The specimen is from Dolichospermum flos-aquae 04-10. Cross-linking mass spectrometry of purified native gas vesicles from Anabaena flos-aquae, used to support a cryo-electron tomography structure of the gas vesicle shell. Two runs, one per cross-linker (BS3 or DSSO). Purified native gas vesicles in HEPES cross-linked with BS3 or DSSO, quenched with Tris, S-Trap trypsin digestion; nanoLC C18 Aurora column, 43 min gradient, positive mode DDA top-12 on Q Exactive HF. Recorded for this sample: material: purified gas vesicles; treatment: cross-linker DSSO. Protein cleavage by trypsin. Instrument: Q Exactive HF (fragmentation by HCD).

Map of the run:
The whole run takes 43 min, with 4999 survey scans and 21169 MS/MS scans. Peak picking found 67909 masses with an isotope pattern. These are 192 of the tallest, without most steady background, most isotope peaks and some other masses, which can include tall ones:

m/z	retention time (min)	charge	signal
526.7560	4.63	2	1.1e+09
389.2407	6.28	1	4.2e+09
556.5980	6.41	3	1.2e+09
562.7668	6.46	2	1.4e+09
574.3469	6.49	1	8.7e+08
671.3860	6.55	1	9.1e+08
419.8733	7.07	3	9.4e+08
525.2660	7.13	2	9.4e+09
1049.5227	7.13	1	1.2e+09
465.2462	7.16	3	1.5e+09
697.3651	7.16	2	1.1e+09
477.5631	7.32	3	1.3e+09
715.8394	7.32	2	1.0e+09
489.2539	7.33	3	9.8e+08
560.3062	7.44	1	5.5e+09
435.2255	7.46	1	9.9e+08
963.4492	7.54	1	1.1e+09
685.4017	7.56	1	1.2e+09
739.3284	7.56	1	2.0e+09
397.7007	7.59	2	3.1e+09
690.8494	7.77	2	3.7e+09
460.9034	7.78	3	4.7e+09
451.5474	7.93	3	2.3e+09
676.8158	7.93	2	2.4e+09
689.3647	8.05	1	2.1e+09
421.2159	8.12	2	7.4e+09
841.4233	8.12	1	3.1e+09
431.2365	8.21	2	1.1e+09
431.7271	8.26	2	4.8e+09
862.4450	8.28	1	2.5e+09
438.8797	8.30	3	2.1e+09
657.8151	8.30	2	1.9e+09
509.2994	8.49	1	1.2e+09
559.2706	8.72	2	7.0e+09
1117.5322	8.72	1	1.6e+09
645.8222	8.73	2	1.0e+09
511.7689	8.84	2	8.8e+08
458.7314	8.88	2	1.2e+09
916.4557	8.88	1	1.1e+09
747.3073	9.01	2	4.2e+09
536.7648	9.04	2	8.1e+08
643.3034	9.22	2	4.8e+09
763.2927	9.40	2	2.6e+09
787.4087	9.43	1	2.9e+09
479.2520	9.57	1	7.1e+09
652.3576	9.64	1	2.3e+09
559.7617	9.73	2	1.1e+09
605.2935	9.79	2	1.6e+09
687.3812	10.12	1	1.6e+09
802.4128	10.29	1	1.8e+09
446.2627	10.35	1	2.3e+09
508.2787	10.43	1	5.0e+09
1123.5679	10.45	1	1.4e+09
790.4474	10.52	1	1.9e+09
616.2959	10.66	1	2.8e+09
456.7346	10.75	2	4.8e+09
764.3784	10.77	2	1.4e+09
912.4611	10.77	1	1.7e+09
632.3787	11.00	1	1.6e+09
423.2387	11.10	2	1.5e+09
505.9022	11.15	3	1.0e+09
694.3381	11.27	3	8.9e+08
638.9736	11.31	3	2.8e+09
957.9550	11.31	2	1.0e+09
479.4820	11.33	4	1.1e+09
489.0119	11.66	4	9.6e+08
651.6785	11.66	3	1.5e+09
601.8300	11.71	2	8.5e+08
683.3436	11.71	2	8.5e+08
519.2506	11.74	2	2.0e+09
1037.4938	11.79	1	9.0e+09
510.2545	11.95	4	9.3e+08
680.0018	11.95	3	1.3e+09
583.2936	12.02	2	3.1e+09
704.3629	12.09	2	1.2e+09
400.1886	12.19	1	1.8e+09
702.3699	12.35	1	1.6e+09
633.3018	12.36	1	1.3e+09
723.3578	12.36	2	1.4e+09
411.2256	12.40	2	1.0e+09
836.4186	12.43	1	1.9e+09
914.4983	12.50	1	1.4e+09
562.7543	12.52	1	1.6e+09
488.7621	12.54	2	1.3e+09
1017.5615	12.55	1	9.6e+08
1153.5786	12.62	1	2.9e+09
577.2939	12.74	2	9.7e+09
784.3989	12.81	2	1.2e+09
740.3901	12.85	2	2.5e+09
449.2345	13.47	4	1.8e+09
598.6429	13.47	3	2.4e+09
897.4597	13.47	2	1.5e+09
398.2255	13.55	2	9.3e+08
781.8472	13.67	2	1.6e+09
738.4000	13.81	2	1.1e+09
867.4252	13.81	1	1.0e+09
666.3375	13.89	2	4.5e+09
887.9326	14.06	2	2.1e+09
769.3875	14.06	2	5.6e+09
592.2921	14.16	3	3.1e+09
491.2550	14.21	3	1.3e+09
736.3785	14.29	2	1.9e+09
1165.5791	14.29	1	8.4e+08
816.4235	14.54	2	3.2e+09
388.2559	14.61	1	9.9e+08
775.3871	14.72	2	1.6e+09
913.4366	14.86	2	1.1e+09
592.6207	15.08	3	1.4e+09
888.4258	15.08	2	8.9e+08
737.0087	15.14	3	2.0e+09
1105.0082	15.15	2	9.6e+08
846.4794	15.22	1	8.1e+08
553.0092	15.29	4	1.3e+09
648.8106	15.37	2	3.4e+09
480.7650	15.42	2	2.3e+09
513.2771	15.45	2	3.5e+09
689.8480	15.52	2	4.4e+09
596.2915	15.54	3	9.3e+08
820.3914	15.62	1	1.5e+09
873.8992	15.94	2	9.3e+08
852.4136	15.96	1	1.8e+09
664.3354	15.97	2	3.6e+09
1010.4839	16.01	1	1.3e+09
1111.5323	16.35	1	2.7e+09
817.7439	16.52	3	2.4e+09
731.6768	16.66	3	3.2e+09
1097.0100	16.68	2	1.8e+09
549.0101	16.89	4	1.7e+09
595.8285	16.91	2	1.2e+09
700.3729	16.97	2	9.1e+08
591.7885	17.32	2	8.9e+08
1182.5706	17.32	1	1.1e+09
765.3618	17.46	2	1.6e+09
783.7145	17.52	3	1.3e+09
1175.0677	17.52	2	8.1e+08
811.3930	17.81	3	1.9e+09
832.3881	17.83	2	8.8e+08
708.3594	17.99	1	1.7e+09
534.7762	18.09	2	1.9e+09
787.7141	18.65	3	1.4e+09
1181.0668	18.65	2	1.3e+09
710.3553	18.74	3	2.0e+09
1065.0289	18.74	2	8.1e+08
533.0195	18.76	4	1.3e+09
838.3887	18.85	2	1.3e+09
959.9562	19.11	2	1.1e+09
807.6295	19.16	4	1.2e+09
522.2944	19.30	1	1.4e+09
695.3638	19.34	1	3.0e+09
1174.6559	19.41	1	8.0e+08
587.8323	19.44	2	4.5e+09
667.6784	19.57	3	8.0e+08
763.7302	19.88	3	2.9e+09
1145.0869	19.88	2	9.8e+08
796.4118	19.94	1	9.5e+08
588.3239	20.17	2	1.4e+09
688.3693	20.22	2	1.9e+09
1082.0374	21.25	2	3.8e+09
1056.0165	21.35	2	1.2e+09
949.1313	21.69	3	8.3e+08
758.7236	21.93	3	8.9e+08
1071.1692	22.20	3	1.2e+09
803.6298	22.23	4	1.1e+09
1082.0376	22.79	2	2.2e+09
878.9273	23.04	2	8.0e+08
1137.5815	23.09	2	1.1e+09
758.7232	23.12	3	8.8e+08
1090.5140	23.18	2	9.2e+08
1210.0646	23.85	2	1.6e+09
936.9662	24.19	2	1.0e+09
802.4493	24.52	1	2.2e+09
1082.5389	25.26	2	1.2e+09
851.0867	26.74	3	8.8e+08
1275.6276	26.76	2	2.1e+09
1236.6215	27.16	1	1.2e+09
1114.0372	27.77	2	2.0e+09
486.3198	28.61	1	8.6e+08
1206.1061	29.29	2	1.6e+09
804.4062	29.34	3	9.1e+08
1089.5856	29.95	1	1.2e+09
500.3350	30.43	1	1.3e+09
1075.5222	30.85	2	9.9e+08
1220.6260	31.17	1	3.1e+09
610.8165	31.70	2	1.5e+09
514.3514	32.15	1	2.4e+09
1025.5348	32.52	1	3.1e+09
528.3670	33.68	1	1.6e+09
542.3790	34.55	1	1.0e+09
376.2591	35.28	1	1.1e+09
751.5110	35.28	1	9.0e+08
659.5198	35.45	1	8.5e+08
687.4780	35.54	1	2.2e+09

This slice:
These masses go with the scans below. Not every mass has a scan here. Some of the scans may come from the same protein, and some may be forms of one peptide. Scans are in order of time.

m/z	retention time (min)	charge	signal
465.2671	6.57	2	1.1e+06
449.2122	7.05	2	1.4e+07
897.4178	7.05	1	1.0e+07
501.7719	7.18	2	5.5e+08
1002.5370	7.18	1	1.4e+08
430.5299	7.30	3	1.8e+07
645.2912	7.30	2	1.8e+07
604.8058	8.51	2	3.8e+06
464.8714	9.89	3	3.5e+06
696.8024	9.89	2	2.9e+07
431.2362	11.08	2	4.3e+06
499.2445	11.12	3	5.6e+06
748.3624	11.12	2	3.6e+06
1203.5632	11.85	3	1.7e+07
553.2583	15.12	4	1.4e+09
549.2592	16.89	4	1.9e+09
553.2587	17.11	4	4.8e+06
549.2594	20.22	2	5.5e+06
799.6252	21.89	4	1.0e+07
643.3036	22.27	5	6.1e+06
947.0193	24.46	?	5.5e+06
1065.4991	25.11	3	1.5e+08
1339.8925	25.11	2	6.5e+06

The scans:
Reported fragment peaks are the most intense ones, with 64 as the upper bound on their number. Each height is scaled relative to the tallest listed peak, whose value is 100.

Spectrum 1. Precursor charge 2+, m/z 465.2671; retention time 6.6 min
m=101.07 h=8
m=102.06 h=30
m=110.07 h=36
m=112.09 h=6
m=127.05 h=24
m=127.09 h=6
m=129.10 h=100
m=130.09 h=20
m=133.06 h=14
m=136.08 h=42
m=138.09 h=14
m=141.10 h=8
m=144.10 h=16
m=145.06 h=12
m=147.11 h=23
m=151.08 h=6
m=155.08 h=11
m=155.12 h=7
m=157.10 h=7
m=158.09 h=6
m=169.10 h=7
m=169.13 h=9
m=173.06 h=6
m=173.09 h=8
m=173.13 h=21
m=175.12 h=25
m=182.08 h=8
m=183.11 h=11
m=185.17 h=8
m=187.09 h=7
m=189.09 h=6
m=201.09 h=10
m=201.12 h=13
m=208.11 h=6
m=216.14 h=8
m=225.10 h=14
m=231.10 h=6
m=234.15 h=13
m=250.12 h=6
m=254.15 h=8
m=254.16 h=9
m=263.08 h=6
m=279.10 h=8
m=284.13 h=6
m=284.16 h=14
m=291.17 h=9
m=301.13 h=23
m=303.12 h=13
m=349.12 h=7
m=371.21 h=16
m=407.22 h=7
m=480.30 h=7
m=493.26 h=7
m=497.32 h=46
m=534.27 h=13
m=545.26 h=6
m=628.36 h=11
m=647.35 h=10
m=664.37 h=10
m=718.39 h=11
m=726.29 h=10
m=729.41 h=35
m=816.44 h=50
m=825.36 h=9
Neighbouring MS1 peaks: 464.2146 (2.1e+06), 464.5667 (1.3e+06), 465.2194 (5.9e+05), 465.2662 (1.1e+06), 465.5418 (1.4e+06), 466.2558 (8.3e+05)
Candidate: ISTMPRPK
Confidence in the match: 99%
Lower-ranked matches: nothing close
Protein: Gas vesicle protein (FJR39_01450, A0ACC7S181)
Annotation: 112.09 Imm-R-NH3 | 129.10 y1-H2O | 130.09 y1-NH3 | 147.11 y1 | 173.13 a2 | 183.11 b2-H2O | 201.12 b2 | 284.16 b3-H2O | 480.30 y4-NH3 | 497.32 y4 | 628.36 y5 | 729.41 y6 | 816.44 y7

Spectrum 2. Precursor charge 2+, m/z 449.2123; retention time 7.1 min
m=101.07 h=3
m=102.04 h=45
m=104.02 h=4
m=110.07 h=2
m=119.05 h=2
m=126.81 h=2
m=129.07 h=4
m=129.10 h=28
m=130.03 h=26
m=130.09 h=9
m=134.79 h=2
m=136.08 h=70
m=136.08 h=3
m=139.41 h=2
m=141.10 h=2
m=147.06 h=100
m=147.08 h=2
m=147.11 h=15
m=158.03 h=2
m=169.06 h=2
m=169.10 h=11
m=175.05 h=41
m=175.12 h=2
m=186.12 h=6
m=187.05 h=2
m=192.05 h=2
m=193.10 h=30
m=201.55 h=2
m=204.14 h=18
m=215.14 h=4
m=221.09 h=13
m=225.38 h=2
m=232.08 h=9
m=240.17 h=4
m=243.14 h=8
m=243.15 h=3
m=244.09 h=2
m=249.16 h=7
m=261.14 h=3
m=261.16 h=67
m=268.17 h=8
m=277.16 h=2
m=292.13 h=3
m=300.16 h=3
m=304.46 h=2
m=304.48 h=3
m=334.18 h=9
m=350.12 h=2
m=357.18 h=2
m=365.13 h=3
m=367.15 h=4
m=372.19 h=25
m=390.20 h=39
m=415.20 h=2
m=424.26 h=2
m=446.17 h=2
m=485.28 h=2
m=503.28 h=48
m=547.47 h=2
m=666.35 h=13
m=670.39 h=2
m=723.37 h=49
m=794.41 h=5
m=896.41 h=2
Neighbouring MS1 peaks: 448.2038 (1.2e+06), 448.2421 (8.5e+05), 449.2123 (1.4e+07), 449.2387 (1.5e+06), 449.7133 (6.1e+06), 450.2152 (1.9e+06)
Candidate: CAGYLEGGK
Confidence in the match: 90%
Lower-ranked matches: nothing close
Protein: Serine protease 1 (PRSS1, P00760, Bos taurus), a common contaminant
Annotation: 101.07 internal AG-CO | 129.07 internal AG | 129.10 y1-H2O | 130.09 y1-NH3 | 136.08 Imm-Y | 147.06 a2 | 147.11 y1 | 175.05 b2 | 186.12 y2-H2O | 193.10 internal GY-CO | 204.14 y2 | 215.14 internal LE-CO | 221.09 internal GY | 232.08 b3 | 243.14 internal LE | 243.15 y3-H2O | 244.09 internal EGG | 249.16 internal YL-CO | 261.16 y3 | 277.16 internal YL | 292.13 internal AGY | 300.16 internal LEG | 334.18 internal GYL | 357.18 internal LEGG | 372.19 y4-H2O | 390.20 y4 | 485.28 y5-H2O | 503.28 y5 | 666.35 y6 | 723.37 y7 | 794.41 y8

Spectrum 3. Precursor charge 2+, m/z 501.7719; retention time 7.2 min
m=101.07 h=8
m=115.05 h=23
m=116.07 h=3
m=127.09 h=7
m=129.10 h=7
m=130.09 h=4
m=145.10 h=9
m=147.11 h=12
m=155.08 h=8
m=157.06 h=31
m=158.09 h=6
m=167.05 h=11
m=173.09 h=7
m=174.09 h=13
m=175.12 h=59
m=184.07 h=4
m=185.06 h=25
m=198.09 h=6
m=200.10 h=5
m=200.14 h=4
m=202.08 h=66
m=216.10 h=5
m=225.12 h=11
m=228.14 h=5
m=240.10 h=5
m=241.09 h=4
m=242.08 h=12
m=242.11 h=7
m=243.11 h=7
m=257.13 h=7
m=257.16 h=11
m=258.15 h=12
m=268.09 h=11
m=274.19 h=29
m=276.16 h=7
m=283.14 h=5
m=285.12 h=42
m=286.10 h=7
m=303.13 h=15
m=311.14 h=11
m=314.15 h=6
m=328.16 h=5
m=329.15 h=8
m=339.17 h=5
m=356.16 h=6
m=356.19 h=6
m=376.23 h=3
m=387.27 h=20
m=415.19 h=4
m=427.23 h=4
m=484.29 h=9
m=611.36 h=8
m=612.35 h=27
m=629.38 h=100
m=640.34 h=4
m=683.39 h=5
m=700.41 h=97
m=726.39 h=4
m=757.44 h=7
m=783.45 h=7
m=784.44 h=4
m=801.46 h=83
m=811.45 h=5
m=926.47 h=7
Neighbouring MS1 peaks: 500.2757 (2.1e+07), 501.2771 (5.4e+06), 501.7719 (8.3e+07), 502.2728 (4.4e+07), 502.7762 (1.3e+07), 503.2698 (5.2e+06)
Candidate: SNTAQNIVR
Confidence in the match: 99%
Lower-ranked matches: nothing close
Protein: Gas vesicle protein (FJR39_01450, A0ACC7S181)
Annotation: 101.07 Imm-Q | 145.10 internal TA-CO | 155.08 internal TA-H2O | 158.09 y1-NH3 | 173.09 internal TA | 174.09 a2 | 175.12 y1 | 184.07 b2-H2O | 185.06 b2-NH3 | 198.09 internal NT-H2O | 200.10 internal AQ | 200.14 internal NI-CO | 202.08 b2 | 216.10 internal NT | 228.14 internal NI | 243.11 internal QN | 257.16 y2-NH3 | 274.19 y2 | 285.12 b3-H2O | 286.10 b3-NH3 | 303.13 b3 | 314.15 internal AQN | 356.16 b4-H2O | 356.19 internal QNI | 387.27 y3 | 415.19 internal NTAQ | 427.23 internal AQNI | 484.29 y4-NH3 | 612.35 y5-NH3 | 629.38 y5 | 683.39 y6-NH3 | 700.41 y6 | 783.45 y7-H2O | 784.44 y7-NH3 | 801.46 y7

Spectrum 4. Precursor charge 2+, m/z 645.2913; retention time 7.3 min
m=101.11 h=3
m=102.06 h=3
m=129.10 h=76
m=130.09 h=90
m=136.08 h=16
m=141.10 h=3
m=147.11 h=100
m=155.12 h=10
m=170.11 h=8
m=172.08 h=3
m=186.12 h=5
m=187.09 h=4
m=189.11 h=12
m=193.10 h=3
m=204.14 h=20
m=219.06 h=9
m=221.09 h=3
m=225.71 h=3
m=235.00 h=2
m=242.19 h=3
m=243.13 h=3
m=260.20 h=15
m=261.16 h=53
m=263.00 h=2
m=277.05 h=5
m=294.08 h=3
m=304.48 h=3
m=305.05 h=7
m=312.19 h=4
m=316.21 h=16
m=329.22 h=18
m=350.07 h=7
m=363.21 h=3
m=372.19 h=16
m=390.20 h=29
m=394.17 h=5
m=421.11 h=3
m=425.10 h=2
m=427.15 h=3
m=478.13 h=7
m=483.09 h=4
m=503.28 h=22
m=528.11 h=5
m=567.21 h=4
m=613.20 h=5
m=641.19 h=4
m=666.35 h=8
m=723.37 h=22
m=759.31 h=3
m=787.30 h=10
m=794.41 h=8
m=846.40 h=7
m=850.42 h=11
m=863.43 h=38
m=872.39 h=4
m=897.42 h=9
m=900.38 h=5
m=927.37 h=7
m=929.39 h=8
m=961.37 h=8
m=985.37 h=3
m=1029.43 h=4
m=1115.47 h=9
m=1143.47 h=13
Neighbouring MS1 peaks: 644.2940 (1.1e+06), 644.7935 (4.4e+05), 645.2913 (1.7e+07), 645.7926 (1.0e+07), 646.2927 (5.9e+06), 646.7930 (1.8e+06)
Relative to scan 2, this peptide measures about 392.16 Da heavier. Shared peaks include that scan's y1, y2, y3, y4, y5, y6, y7 and y8.
Candidate: NMFCAGYLEGGK
Confidence in the match: 90%
Lower-ranked matches: nothing close
Protein: Serine protease 1 (PRSS1, P00760, Bos taurus), a common contaminant
Annotation: 101.11 Imm-K | 102.06 Imm-E | 129.10 y1-H2O | 130.09 y1-NH3 | 136.08 Imm-Y | 147.11 y1 | 186.12 y2-H2O | 193.10 internal GY-CO | 204.14 y2 | 221.09 internal GY | 243.13 internal LE | 261.16 y3 | 372.19 y4-H2O | 390.20 y4 | 503.28 y5 | 666.35 y6 | 723.37 y7 | 787.30 b7 | 794.41 y8 | 872.39 a8 | 897.42 y9 | 900.38 b8 | 1029.43 b9 | 1115.47 a11 | 1143.47 b11

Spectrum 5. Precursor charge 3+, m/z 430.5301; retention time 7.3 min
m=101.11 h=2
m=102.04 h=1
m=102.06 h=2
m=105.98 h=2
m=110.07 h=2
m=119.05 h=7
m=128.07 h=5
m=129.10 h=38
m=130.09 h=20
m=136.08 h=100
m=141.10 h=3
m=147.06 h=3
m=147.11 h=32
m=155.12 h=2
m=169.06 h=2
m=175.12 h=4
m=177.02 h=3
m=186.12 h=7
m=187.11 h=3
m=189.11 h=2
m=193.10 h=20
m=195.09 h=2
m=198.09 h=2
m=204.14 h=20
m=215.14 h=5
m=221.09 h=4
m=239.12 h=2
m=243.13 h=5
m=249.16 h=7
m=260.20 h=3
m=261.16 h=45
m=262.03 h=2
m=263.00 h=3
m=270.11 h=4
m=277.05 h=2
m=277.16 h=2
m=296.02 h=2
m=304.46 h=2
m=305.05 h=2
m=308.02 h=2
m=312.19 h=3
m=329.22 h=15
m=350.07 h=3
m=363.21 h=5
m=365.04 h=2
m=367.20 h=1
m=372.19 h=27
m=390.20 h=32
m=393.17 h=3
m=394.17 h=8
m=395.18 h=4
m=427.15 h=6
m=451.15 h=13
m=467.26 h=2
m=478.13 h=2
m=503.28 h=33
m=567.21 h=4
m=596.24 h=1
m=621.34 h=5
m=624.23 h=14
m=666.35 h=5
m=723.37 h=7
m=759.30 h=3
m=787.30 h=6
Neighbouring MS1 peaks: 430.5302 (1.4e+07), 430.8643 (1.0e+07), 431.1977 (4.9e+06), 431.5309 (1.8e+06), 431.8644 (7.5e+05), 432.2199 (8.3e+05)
The same neutral mass as scan 4, at another charge and at about the same time. Recurring here: scan 4's b7, y1, y2, y3, y4, y5, y6 and y7.
Candidate: NMFCAGYLEGGK
Confidence in the match: 90%
Lower-ranked matches: nothing close
Protein: Serine protease 1 (PRSS1, P00760, Bos taurus), a common contaminant
Annotation: 101.11 Imm-K | 102.06 Imm-E | 129.10 y1-H2O | 130.09 y1-NH3 | 136.08 Imm-Y | 147.11 y1 | 186.12 y2-H2O | 187.11 y2-NH3 | 193.10 internal GY-CO | 204.14 y2 | 215.14 internal LE-CO | 221.09 internal GY | 243.13 internal LE | 249.16 internal YL-CO | 261.16 y3 | 277.16 internal YL | 372.19 y4-H2O | 390.20 y4 | 393.17 b3 | 503.28 y5 | 567.21 b5 | 596.24 a6 | 624.23 b6 | 666.35 y6 | 723.37 y7 | 759.30 a7 | 787.30 b7

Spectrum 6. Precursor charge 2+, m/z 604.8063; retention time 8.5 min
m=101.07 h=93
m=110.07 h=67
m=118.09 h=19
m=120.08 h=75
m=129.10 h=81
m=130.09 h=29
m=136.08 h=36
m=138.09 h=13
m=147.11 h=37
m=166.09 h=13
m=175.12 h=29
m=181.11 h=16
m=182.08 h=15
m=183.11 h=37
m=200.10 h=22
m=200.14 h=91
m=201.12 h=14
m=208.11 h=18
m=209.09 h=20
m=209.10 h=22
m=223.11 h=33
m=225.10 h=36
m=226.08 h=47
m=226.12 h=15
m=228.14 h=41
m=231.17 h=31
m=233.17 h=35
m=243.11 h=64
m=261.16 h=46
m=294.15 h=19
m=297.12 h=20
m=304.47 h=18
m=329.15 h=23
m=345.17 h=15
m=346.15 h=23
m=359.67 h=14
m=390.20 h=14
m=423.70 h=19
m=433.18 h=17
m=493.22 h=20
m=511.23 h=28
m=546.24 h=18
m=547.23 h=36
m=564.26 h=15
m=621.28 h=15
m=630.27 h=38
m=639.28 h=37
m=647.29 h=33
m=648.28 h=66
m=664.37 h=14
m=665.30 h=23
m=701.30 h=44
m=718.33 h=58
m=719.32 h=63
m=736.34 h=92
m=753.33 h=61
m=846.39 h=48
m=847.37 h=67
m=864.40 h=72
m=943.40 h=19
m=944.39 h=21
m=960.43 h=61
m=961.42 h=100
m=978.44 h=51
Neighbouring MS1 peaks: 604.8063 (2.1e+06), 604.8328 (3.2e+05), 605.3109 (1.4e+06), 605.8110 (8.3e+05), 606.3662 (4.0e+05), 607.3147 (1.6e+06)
Candidate: QPHSNTAQNIV
Confidence in the match: 99%
Lower-ranked matches: nothing close
Protein: Gas vesicle protein (FJR39_01450, A0ACC7S181)
Annotation: 101.07 a1 | 110.07 Imm-H | 118.09 y1 | 200.10 internal AQ | 200.14 internal NI-CO | 208.11 b2-H2O | 209.09 b2-NH3 | 225.10 internal HS | 226.12 b2 | 228.14 internal NI | 231.17 y2 | 243.11 internal QN | 345.17 b3-H2O | 346.15 b3-NH3 | 359.67 b7-H2O(2+) | 423.70 b8-H2O(2+) | 433.18 b4-NH3 | 546.24 b5-H2O | 547.23 b5-NH3 | 564.26 b5 | 647.29 b6-H2O | 648.28 b6-NH3 | 665.30 b6 | 718.33 b7-H2O | 719.32 b7-NH3 | 736.34 b7 | 846.39 b8-H2O | 847.37 b8-NH3 | 864.40 b8 | 960.43 b9-H2O | 961.42 b9-NH3 | 978.44 b9

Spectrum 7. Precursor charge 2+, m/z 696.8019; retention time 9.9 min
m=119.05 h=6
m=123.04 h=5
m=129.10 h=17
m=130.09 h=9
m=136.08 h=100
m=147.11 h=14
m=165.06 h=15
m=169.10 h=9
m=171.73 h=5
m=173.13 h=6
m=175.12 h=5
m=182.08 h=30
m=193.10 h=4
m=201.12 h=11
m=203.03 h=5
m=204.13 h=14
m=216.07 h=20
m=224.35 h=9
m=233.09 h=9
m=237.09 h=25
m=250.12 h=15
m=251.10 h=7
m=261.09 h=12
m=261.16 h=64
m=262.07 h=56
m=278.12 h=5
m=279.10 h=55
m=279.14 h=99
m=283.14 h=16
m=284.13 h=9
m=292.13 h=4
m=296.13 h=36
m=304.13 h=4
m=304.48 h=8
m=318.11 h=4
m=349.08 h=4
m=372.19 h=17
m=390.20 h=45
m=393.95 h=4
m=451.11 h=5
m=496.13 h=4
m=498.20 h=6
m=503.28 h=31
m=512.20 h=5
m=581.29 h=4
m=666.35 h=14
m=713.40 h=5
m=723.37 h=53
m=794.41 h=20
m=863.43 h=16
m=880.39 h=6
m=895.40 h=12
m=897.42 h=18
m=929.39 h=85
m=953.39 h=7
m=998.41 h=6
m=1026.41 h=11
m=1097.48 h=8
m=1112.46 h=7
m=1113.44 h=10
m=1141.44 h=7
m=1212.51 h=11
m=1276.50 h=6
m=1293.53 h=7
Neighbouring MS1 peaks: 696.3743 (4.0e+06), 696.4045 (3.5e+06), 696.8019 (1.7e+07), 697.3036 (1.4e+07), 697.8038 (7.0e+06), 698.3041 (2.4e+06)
Against scan 5, this peptide measures about 103.02 Da heavier. The peaks in common include that scan's y1, y2, y3, y4, y5, y6 and y7.
Candidate: SNM[+15.9949]FCAGYLEGGK
Confidence in the match: 90%
Lower-ranked matches: nothing close
Protein: Serine protease 1 (PRSS1, P00760, Bos taurus), a common contaminant
Annotation: 129.10 y1-H2O | 130.09 y1-NH3 | 136.08 Imm-Y | 147.11 y1 | 204.13 y2 | 261.16 y3 | 292.13 internal AGY | 372.19 y4-H2O | 390.20 y4 | 503.28 y5 | 666.35 y6 | 723.37 y7 | 794.41 y8 | 880.39 y9-NH3 | 897.42 y9

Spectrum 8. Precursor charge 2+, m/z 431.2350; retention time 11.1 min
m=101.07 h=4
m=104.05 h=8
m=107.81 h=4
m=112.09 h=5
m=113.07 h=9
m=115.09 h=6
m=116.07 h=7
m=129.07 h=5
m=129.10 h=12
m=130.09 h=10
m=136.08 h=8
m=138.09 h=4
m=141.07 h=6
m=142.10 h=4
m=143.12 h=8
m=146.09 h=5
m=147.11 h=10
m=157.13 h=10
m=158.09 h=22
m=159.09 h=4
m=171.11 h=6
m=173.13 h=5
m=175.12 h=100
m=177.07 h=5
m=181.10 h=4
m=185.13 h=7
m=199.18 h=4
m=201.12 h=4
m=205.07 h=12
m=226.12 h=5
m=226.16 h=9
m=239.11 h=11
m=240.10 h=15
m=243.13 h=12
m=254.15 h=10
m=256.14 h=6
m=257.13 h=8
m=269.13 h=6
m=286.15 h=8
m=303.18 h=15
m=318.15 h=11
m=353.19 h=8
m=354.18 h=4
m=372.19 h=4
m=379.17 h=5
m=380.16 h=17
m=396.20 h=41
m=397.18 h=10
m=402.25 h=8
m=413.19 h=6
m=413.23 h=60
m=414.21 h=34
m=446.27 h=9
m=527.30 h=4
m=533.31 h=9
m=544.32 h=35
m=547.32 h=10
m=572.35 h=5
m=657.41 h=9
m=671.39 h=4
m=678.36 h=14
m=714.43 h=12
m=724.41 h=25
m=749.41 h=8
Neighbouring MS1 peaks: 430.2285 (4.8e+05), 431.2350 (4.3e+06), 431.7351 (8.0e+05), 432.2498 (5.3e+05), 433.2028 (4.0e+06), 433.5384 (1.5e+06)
Candidate: M[+15.9949]GLLQQR
Confidence in the match: 99%
Lower-ranked matches: nothing close
Protein: Gas vesicle protein (FJR39_01450, A0ACC7S181)
Annotation: 101.07 Imm-Q | 104.05 Imm-M | 112.09 Imm-R-NH3 | 141.07 b2-CH4SO | 143.12 internal GL-CO | 158.09 y1-NH3 | 171.11 internal GL | 175.12 y1 | 177.07 a2 | 205.07 b2 | 254.15 b3-CH4SO | 257.13 internal QQ | 286.15 y2-NH3 | 303.18 y2 | 318.15 b3 | 413.23 b4-H2O | 414.21 y3-NH3 | 527.30 y4-NH3 | 544.32 y4 | 657.41 y5 | 714.43 y6

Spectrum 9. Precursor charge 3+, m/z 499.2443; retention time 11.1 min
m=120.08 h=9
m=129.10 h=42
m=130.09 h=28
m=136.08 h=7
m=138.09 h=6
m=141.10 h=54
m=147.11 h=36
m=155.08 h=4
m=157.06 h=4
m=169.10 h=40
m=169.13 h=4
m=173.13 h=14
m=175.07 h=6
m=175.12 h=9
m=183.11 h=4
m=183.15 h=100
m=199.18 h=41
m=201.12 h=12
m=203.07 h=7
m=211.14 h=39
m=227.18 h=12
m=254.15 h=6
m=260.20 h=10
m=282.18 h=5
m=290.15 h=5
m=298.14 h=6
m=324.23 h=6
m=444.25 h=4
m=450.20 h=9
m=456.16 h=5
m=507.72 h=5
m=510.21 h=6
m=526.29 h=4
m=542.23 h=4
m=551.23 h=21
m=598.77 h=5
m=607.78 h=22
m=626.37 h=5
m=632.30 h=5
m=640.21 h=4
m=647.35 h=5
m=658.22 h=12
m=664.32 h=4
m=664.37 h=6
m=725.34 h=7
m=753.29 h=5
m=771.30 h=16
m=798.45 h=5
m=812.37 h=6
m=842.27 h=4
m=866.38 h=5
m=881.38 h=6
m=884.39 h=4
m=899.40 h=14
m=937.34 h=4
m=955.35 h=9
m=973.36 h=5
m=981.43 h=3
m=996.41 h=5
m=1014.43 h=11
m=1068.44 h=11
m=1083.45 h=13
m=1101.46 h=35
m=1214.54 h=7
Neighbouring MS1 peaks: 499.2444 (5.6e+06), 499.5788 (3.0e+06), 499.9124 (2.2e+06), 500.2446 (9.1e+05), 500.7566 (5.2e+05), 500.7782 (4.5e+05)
Candidate: APILSDSSCKSAYPG
Confidence in the match: 90%
Lower-ranked matches: nothing close
Protein: Serine protease 1 (PRSS1, P00760, Bos taurus), a common contaminant
Annotation: 136.08 Imm-Y | 141.10 a2 | 155.08 y2-H2O | 169.10 b2 | 282.18 b3 | 324.23 internal PIL | 450.20 y9(2+) | 507.72 y10(2+) | 526.29 internal PILSD | 542.23 y11-H2O(2+) | 551.23 y11(2+) | 598.77 y12-H2O(2+) | 607.78 y12(2+) | 664.32 y13(2+) | 725.34 y7 | 812.37 y8 | 881.38 y9-H2O | 899.40 y9 | 996.41 y10-H2O | 1014.43 y10 | 1083.45 y11-H2O | 1101.46 y11 | 1214.54 y12

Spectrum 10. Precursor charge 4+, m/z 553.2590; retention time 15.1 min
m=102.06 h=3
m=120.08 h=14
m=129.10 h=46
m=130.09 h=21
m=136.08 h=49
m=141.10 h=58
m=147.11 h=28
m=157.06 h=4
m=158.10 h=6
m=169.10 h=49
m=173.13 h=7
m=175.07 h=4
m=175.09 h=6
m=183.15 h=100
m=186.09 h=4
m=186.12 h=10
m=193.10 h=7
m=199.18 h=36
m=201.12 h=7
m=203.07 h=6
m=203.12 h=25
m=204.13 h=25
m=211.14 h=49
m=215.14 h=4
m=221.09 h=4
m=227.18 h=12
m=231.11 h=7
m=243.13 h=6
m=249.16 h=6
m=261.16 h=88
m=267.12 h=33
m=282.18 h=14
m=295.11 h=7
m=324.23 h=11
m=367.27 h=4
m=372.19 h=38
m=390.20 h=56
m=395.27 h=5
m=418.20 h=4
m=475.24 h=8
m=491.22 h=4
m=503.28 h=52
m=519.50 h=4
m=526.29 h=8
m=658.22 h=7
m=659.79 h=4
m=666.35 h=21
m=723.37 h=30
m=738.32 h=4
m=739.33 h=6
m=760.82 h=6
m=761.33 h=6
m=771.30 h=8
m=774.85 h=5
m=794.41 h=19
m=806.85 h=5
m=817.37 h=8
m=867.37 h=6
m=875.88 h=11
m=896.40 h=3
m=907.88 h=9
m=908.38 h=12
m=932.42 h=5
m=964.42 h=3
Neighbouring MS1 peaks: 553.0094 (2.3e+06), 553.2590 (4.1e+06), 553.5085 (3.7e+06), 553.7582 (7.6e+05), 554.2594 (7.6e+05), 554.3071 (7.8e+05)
Candidate: SAYP[+15.9949]GQITSNMFCAGYLEGGK
Confidence in the match: 45%
Lower-ranked matches: SAYPGQITSNM[+15.9949]FCAGYLEGGK (confidence 45%)
Protein: Serine protease 1 (PRSS1, P00760, Bos taurus), a common contaminant
Annotation (best match): 102.06 Imm-E | 120.08 Imm-F | 129.10 y1-H2O | 130.09 y1-NH3 | 136.08 Imm-Y | 147.11 y1 | 186.12 y2-H2O | 193.10 internal GY-CO | 204.13 y2 | 215.14 internal IT | 221.09 internal GY | 243.13 internal LE | 261.16 y3 | 372.19 y4-H2O | 390.20 y4 | 503.28 y5 | 666.35 y6 | 723.37 y7 | 739.33 y14(2+) | 794.41 y8

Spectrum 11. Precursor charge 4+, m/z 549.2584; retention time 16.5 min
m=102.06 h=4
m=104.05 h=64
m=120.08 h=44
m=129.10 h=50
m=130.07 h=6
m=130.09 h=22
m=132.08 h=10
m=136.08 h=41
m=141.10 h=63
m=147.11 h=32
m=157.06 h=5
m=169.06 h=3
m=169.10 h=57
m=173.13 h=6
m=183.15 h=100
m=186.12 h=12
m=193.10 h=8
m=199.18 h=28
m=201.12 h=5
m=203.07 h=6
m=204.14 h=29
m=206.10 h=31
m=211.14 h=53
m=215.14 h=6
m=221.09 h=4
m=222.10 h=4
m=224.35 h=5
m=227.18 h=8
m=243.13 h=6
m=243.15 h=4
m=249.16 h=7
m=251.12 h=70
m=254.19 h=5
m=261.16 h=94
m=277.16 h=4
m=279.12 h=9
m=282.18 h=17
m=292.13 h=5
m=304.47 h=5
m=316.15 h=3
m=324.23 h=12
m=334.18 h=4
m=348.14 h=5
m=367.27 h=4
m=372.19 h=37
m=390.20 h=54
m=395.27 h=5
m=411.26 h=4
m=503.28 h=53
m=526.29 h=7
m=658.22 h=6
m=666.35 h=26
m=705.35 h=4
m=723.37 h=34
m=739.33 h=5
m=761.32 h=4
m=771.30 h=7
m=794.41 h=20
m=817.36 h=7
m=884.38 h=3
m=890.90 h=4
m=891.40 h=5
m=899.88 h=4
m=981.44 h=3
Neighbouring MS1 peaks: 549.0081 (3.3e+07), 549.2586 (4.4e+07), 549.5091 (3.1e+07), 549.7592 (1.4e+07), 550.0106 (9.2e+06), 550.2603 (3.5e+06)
Against scan 5, the neutral mass is about 904.44 Da heavier. Shared peaks include that scan's y1, y2, y3, y4, y5, y6 and y7.
Candidate: SAYPGQITSNMFCAGYLEGGK
Confidence in the match: 90%
Lower-ranked matches: nothing close
Protein: Serine protease 1 (PRSS1, P00760, Bos taurus), a common contaminant
Annotation: 102.06 Imm-E | 104.05 Imm-M | 120.08 Imm-F | 129.10 y1-H2O | 130.09 y1-NH3 | 136.08 Imm-Y | 147.11 y1 | 186.12 y2-H2O | 193.10 internal GY-CO | 204.14 y2 | 215.14 internal IT | 221.09 internal GY | 243.13 internal LE | 243.15 y3-H2O | 249.16 internal YL-CO | 251.12 internal MF-CO | 261.16 y3 | 277.16 internal YL | 279.12 internal MF | 292.13 internal AGY | 334.18 internal GYL | 372.19 y4-H2O | 390.20 y4 | 503.28 y5 | 666.35 y6 | 723.37 y7 | 739.33 y14(2+) | 794.41 y8

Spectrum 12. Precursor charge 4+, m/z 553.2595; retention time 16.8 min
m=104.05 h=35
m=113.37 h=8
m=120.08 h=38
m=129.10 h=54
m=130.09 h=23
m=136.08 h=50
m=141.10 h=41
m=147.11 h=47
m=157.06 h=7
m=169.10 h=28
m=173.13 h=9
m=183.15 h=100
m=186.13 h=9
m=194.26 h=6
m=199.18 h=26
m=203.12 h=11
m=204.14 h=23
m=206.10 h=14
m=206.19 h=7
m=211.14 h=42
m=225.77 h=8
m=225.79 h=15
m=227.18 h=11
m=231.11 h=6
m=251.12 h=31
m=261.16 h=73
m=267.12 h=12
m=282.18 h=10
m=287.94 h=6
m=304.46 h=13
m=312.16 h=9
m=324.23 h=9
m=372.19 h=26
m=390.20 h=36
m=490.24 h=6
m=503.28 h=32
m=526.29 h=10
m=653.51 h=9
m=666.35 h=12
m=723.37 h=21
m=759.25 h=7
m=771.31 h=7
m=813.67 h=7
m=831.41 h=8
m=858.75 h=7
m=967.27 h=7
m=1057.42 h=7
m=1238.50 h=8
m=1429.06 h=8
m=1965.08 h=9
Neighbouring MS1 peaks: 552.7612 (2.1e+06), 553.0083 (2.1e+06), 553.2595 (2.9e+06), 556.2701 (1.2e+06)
Against scan 11, this peptide measures about 16.00 Da heavier. The peaks in common include scan 11's y1, y2, y3, y4, y5, y6 and y7.
Candidate: SAYPGQITSNM[+15.9949]FCAGYLEGGK
Confidence in the match: 60%
Lower-ranked matches: SAYP[+15.9949]GQITSNMFCAGYLEGGK (confidence 25%)
Protein: Serine protease 1 (PRSS1, P00760, Bos taurus), a common contaminant
Annotation (best match): 104.05 Imm-M | 120.08 Imm-F | 129.10 y1-H2O | 130.09 y1-NH3 | 136.08 Imm-Y | 147.11 y1 | 186.13 y2-H2O | 204.14 y2 | 261.16 y3 | 372.19 y4-H2O | 390.20 y4 | 503.28 y5 | 666.35 y6 | 723.37 y7

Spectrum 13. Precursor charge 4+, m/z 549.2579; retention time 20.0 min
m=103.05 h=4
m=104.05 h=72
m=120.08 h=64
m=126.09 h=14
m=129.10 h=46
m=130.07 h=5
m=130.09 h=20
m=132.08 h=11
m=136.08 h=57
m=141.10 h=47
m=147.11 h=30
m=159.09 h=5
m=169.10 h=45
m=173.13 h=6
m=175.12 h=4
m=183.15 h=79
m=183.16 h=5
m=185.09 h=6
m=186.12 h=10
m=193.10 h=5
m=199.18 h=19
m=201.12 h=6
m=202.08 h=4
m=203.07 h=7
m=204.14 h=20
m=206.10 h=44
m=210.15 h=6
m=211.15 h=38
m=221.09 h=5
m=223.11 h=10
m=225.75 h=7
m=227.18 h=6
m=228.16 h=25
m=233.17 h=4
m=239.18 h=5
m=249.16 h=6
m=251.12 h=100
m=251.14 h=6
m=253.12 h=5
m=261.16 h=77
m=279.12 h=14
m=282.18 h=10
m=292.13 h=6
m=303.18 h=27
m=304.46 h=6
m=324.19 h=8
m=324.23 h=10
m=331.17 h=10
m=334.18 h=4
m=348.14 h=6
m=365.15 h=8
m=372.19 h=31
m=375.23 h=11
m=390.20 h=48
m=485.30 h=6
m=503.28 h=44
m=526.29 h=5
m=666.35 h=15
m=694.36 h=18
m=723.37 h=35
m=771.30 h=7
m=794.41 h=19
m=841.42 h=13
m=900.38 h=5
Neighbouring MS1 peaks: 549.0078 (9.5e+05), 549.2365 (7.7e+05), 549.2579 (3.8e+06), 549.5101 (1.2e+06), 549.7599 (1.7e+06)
The same precursor as scan 11, but 3 min later. The peaks in common include that scan's y1, y2, y3, y4, y5, y6, y7 and y8.
Candidate: SAYPGQITSNMFCAGYLEGGK
Confidence in the match: 90%
Lower-ranked matches: nothing close
Protein: Serine protease 1 (PRSS1, P00760, Bos taurus), a common contaminant
Annotation: 104.05 Imm-M | 120.08 Imm-F | 129.10 y1-H2O | 130.09 y1-NH3 | 136.08 Imm-Y | 147.11 y1 | 186.12 y2-H2O | 193.10 internal GY-CO | 202.08 internal SN | 204.14 y2 | 221.09 internal GY | 251.12 internal MF-CO | 261.16 y3 | 279.12 internal MF | 292.13 internal AGY | 334.18 internal GYL | 372.19 y4-H2O | 390.20 y4 | 503.28 y5 | 666.35 y6 | 723.37 y7 | 794.41 y8

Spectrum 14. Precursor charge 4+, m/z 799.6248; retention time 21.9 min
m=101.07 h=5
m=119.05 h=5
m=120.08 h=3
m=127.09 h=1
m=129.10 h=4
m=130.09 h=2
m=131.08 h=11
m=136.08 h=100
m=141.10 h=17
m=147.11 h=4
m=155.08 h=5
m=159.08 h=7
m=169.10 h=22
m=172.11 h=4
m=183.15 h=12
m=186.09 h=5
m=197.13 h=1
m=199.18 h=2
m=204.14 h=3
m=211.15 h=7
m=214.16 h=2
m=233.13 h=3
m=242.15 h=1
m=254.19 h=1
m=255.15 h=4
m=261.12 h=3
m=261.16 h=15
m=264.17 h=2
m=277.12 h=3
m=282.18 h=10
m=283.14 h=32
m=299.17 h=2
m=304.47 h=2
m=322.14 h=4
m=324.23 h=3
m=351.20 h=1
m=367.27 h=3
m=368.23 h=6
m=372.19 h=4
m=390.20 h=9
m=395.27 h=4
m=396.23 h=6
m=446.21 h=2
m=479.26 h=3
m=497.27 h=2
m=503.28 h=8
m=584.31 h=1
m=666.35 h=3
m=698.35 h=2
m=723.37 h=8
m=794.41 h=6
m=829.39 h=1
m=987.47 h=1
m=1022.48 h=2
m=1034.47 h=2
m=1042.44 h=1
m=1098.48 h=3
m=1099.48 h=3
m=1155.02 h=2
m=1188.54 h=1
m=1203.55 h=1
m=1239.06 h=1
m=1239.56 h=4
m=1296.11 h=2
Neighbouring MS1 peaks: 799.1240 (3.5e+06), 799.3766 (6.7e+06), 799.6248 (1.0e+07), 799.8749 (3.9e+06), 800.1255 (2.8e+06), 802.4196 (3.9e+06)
Against scan 11, this peptide measures about 1001.47 Da heavier. The peaks in common include that scan's y1, y2, y3, y4, y5, y6, y7 and y8.
Candidate: APILSDSSCKSAYPGQITSNMFCAGYLEGGK
Confidence in the match: 90%
Lower-ranked matches: nothing close
Protein: Serine protease 1 (PRSS1, P00760, Bos taurus), a common contaminant
Annotation: 101.07 Imm-Q | 120.08 Imm-F | 127.09 internal PG-CO | 129.10 y1-H2O | 130.09 y1-NH3 | 131.08 y3(2+) | 136.08 Imm-Y | 141.10 a2 | 147.11 y1 | 155.08 internal PG | 159.08 internal SA | 169.10 b2 | 183.15 internal PI-CO | 186.09 internal GQ | 204.14 y2 | 211.15 internal PI | 214.16 internal QI-CO | 233.13 internal YP-CO | 242.15 internal QI | 254.19 a3 | 261.12 internal YP | 261.16 y3 | 264.17 b3-H2O | 282.18 b3 | 283.14 internal PGQ | 299.17 internal GQI | 322.14 internal SAY | 324.23 internal PIL | 367.27 a4 | 372.19 y4-H2O | 390.20 y4 | 395.27 b4 | 396.23 internal PGQI | 446.21 internal YPGQ | 497.27 internal PGQIT | 503.28 y5 | 584.31 internal PGQITS | 666.35 y6 | 723.37 y7 | 794.41 y8

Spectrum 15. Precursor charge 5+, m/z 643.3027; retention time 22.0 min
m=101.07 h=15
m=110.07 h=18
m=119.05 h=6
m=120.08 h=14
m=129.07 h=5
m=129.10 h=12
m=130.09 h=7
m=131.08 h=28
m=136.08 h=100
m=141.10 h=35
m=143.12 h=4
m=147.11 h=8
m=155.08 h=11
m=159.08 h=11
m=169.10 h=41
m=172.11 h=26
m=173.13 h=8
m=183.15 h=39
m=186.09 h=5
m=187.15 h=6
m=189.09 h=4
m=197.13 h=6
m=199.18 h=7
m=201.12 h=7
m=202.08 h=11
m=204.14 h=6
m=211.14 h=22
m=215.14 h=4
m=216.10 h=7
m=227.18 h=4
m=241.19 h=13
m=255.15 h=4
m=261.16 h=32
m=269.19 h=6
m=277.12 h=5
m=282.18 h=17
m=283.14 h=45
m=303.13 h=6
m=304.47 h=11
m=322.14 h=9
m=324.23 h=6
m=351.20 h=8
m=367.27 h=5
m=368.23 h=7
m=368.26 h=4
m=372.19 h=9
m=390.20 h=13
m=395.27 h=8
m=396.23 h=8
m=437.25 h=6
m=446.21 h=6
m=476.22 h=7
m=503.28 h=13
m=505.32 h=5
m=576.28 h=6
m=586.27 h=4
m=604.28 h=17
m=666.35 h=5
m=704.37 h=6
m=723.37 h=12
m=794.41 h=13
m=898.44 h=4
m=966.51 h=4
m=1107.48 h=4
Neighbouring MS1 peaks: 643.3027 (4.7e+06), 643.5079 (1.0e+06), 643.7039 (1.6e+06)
Candidate: APILSDSSCKSAYPGQITSNM[+15.9949]FCAGYLEGGK at M+1
Confidence in the match: 70%
Lower-ranked matches: APILSDSSCKSAYPGQITSN[+0.9840]M[+15.9949]FCAGYLEGGK (confidence 10%); APILSDSSCKSAYP[+15.9949]GQITSNMFCAGYLEGGK at M+1 (confidence 5%)
Protein: Serine protease 1 (PRSS1, P00760, Bos taurus), a common contaminant
Annotation (best match): 101.07 Imm-Q | 120.08 Imm-F | 129.07 internal AG | 129.10 y1-H2O | 130.09 y1-NH3 | 131.08 y3(2+) | 136.08 Imm-Y | 141.10 a2 | 147.11 y1 | 155.08 internal PG | 159.08 internal SA | 169.10 b2 | 173.13 internal LS-CO | 183.15 internal PI-CO | 186.09 internal GQ | 187.15 internal IT-CO | 189.09 internal TS | 197.13 internal IT-H2O | 199.18 internal IL-CO | 201.12 internal LS | 202.08 internal SN | 204.14 y2 | 211.14 internal PI | 215.14 internal IT | 227.18 internal IL | 261.16 y3 | 282.18 b3 | 283.14 internal PGQ | 303.13 internal TSN | 322.14 internal SAY | 324.23 internal PIL | 367.27 a4 | 372.19 y4-H2O | 390.20 y4 | 395.27 b4 | 396.23 internal PGQI | 446.21 internal YPGQ | 503.28 y5 | 666.35 y6 | 723.37 y7 | 794.41 y8

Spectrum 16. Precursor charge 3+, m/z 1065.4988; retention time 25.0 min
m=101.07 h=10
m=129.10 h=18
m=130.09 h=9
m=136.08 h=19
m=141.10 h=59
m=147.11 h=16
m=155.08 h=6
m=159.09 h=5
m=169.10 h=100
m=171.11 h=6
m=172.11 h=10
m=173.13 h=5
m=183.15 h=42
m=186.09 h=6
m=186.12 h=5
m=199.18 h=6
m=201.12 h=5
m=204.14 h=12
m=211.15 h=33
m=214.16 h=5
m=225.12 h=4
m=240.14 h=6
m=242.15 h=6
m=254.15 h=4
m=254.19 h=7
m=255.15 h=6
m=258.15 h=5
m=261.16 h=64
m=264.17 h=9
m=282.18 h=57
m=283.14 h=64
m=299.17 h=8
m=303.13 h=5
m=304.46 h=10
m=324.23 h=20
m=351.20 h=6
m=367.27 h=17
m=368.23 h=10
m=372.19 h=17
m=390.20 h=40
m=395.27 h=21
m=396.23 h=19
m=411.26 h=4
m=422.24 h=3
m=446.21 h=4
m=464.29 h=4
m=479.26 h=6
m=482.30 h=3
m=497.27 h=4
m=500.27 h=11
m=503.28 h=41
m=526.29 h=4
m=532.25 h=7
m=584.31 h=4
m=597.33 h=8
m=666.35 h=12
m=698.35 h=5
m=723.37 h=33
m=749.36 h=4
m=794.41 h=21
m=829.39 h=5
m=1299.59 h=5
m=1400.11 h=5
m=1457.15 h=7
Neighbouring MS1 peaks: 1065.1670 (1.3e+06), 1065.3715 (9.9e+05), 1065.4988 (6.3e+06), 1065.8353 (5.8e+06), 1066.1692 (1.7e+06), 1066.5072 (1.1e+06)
Candidate: APILSDSSCKSAYPGQ[-17.0265]ITSNM[+15.9949]FCAGYLEGGK
Confidence in the match: 25%
Lower-ranked matches: APILSDSSCKSAYPGQITSN[-17.0265]M[+15.9949]FCAGYLEGGK (confidence 5%)
Protein: Serine protease 1 (PRSS1, P00760, Bos taurus), a common contaminant, if the peptide is right
Annotation (best match): 129.10 y1-H2O | 130.09 y1-NH3 | 136.08 Imm-Y | 141.10 a2 | 147.11 y1 | 155.08 internal PG | 169.10 b2 | 173.13 internal LS-CO | 183.15 internal PI-CO | 186.12 y2-H2O | 201.12 internal LS | 204.14 y2 | 211.15 internal PI | 225.12 internal Q[-17.0265]I | 254.19 a3 | 261.16 y3 | 264.17 b3-H2O | 282.18 b3 | 303.13 internal TSN | 324.23 internal PIL | 367.27 a4 | 372.19 y4-H2O | 390.20 y4 | 395.27 b4 | 411.26 internal PILS | 464.29 b5-H2O | 482.30 b5 | 503.28 y5 | 526.29 internal PILSD | 597.33 b6 | 666.35 y6 | 723.37 y7 | 794.41 y8 | 1299.59 y25(2+) | 1457.15 y28(2+)

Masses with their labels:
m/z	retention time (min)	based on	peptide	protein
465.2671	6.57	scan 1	ISTMPRPK	Gas vesicle protein (A0ACC7S181)
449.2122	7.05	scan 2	CAGYLEGGK	PRSS1 of Bos taurus, a contaminant
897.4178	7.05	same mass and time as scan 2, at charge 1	CAGYLEGGK	PRSS1 of Bos taurus, a contaminant
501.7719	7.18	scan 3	SNTAQNIVR	Gas vesicle protein (A0ACC7S181)
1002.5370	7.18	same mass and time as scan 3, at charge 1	SNTAQNIVR	Gas vesicle protein (A0ACC7S181)
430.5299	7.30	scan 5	NMFCAGYLEGGK	PRSS1 of Bos taurus, a contaminant
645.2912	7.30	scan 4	NMFCAGYLEGGK	PRSS1 of Bos taurus, a contaminant
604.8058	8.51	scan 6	QPHSNTAQNIV	Gas vesicle protein (A0ACC7S181)
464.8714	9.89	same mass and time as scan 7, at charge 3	SNM[+15.9949]FCAGYLEGGK	PRSS1 of Bos taurus, a contaminant
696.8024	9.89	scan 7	SNM[+15.9949]FCAGYLEGGK	PRSS1 of Bos taurus, a contaminant
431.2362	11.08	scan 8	M[+15.9949]GLLQQR	Gas vesicle protein (A0ACC7S181)
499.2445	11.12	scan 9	APILSDSSCKSAYPG	PRSS1 of Bos taurus, a contaminant
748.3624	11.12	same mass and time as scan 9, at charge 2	APILSDSSCKSAYPG	PRSS1 of Bos taurus, a contaminant
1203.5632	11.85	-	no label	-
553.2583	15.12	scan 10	SAYP[+15.9949]GQITSNMFCAGYLEGGK (site uncertain)	PRSS1 of Bos taurus, a contaminant
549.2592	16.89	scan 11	SAYPGQITSNMFCAGYLEGGK	PRSS1 of Bos taurus, a contaminant
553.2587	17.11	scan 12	SAYPGQITSNM[+15.9949]FCAGYLEGGK (site uncertain)	PRSS1 of Bos taurus, a contaminant
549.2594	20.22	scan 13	SAYPGQITSNMFCAGYLEGGK	PRSS1 of Bos taurus, a contaminant
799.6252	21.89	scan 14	APILSDSSCKSAYPGQITSNMFCAGYLEGGK	PRSS1 of Bos taurus, a contaminant
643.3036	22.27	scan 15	APILSDSSCKSAYPGQITSNM[+15.9949]FCAGYLEGGK at M+1 (modification uncertain)	PRSS1 of Bos taurus, a contaminant
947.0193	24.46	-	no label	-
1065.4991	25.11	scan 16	APILSDSSCKSAYPGQ[-17.0265]ITSNM[+15.9949]FCAGYLEGGK (only a guess)	PRSS1 of Bos taurus, a contaminant, if the peptide is right
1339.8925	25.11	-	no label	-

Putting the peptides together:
- Scans 1, 3, 6 and 8: 4 peptides of Gas vesicle protein (FJR39_01450, A0ACC7S181). These scans cover residues 14-21, 51-57 and 77-88 of its 105 residues.
- Scans 2, 4, 5, 7, 9, 10, 11, 12, 13, 14 and 15: 6 peptides of Serine protease 1 (PRSS1, P00760, Bos taurus), a common contaminant. These scans cover residues 163-193 of its 246 residues. Scan 16 may belong here too.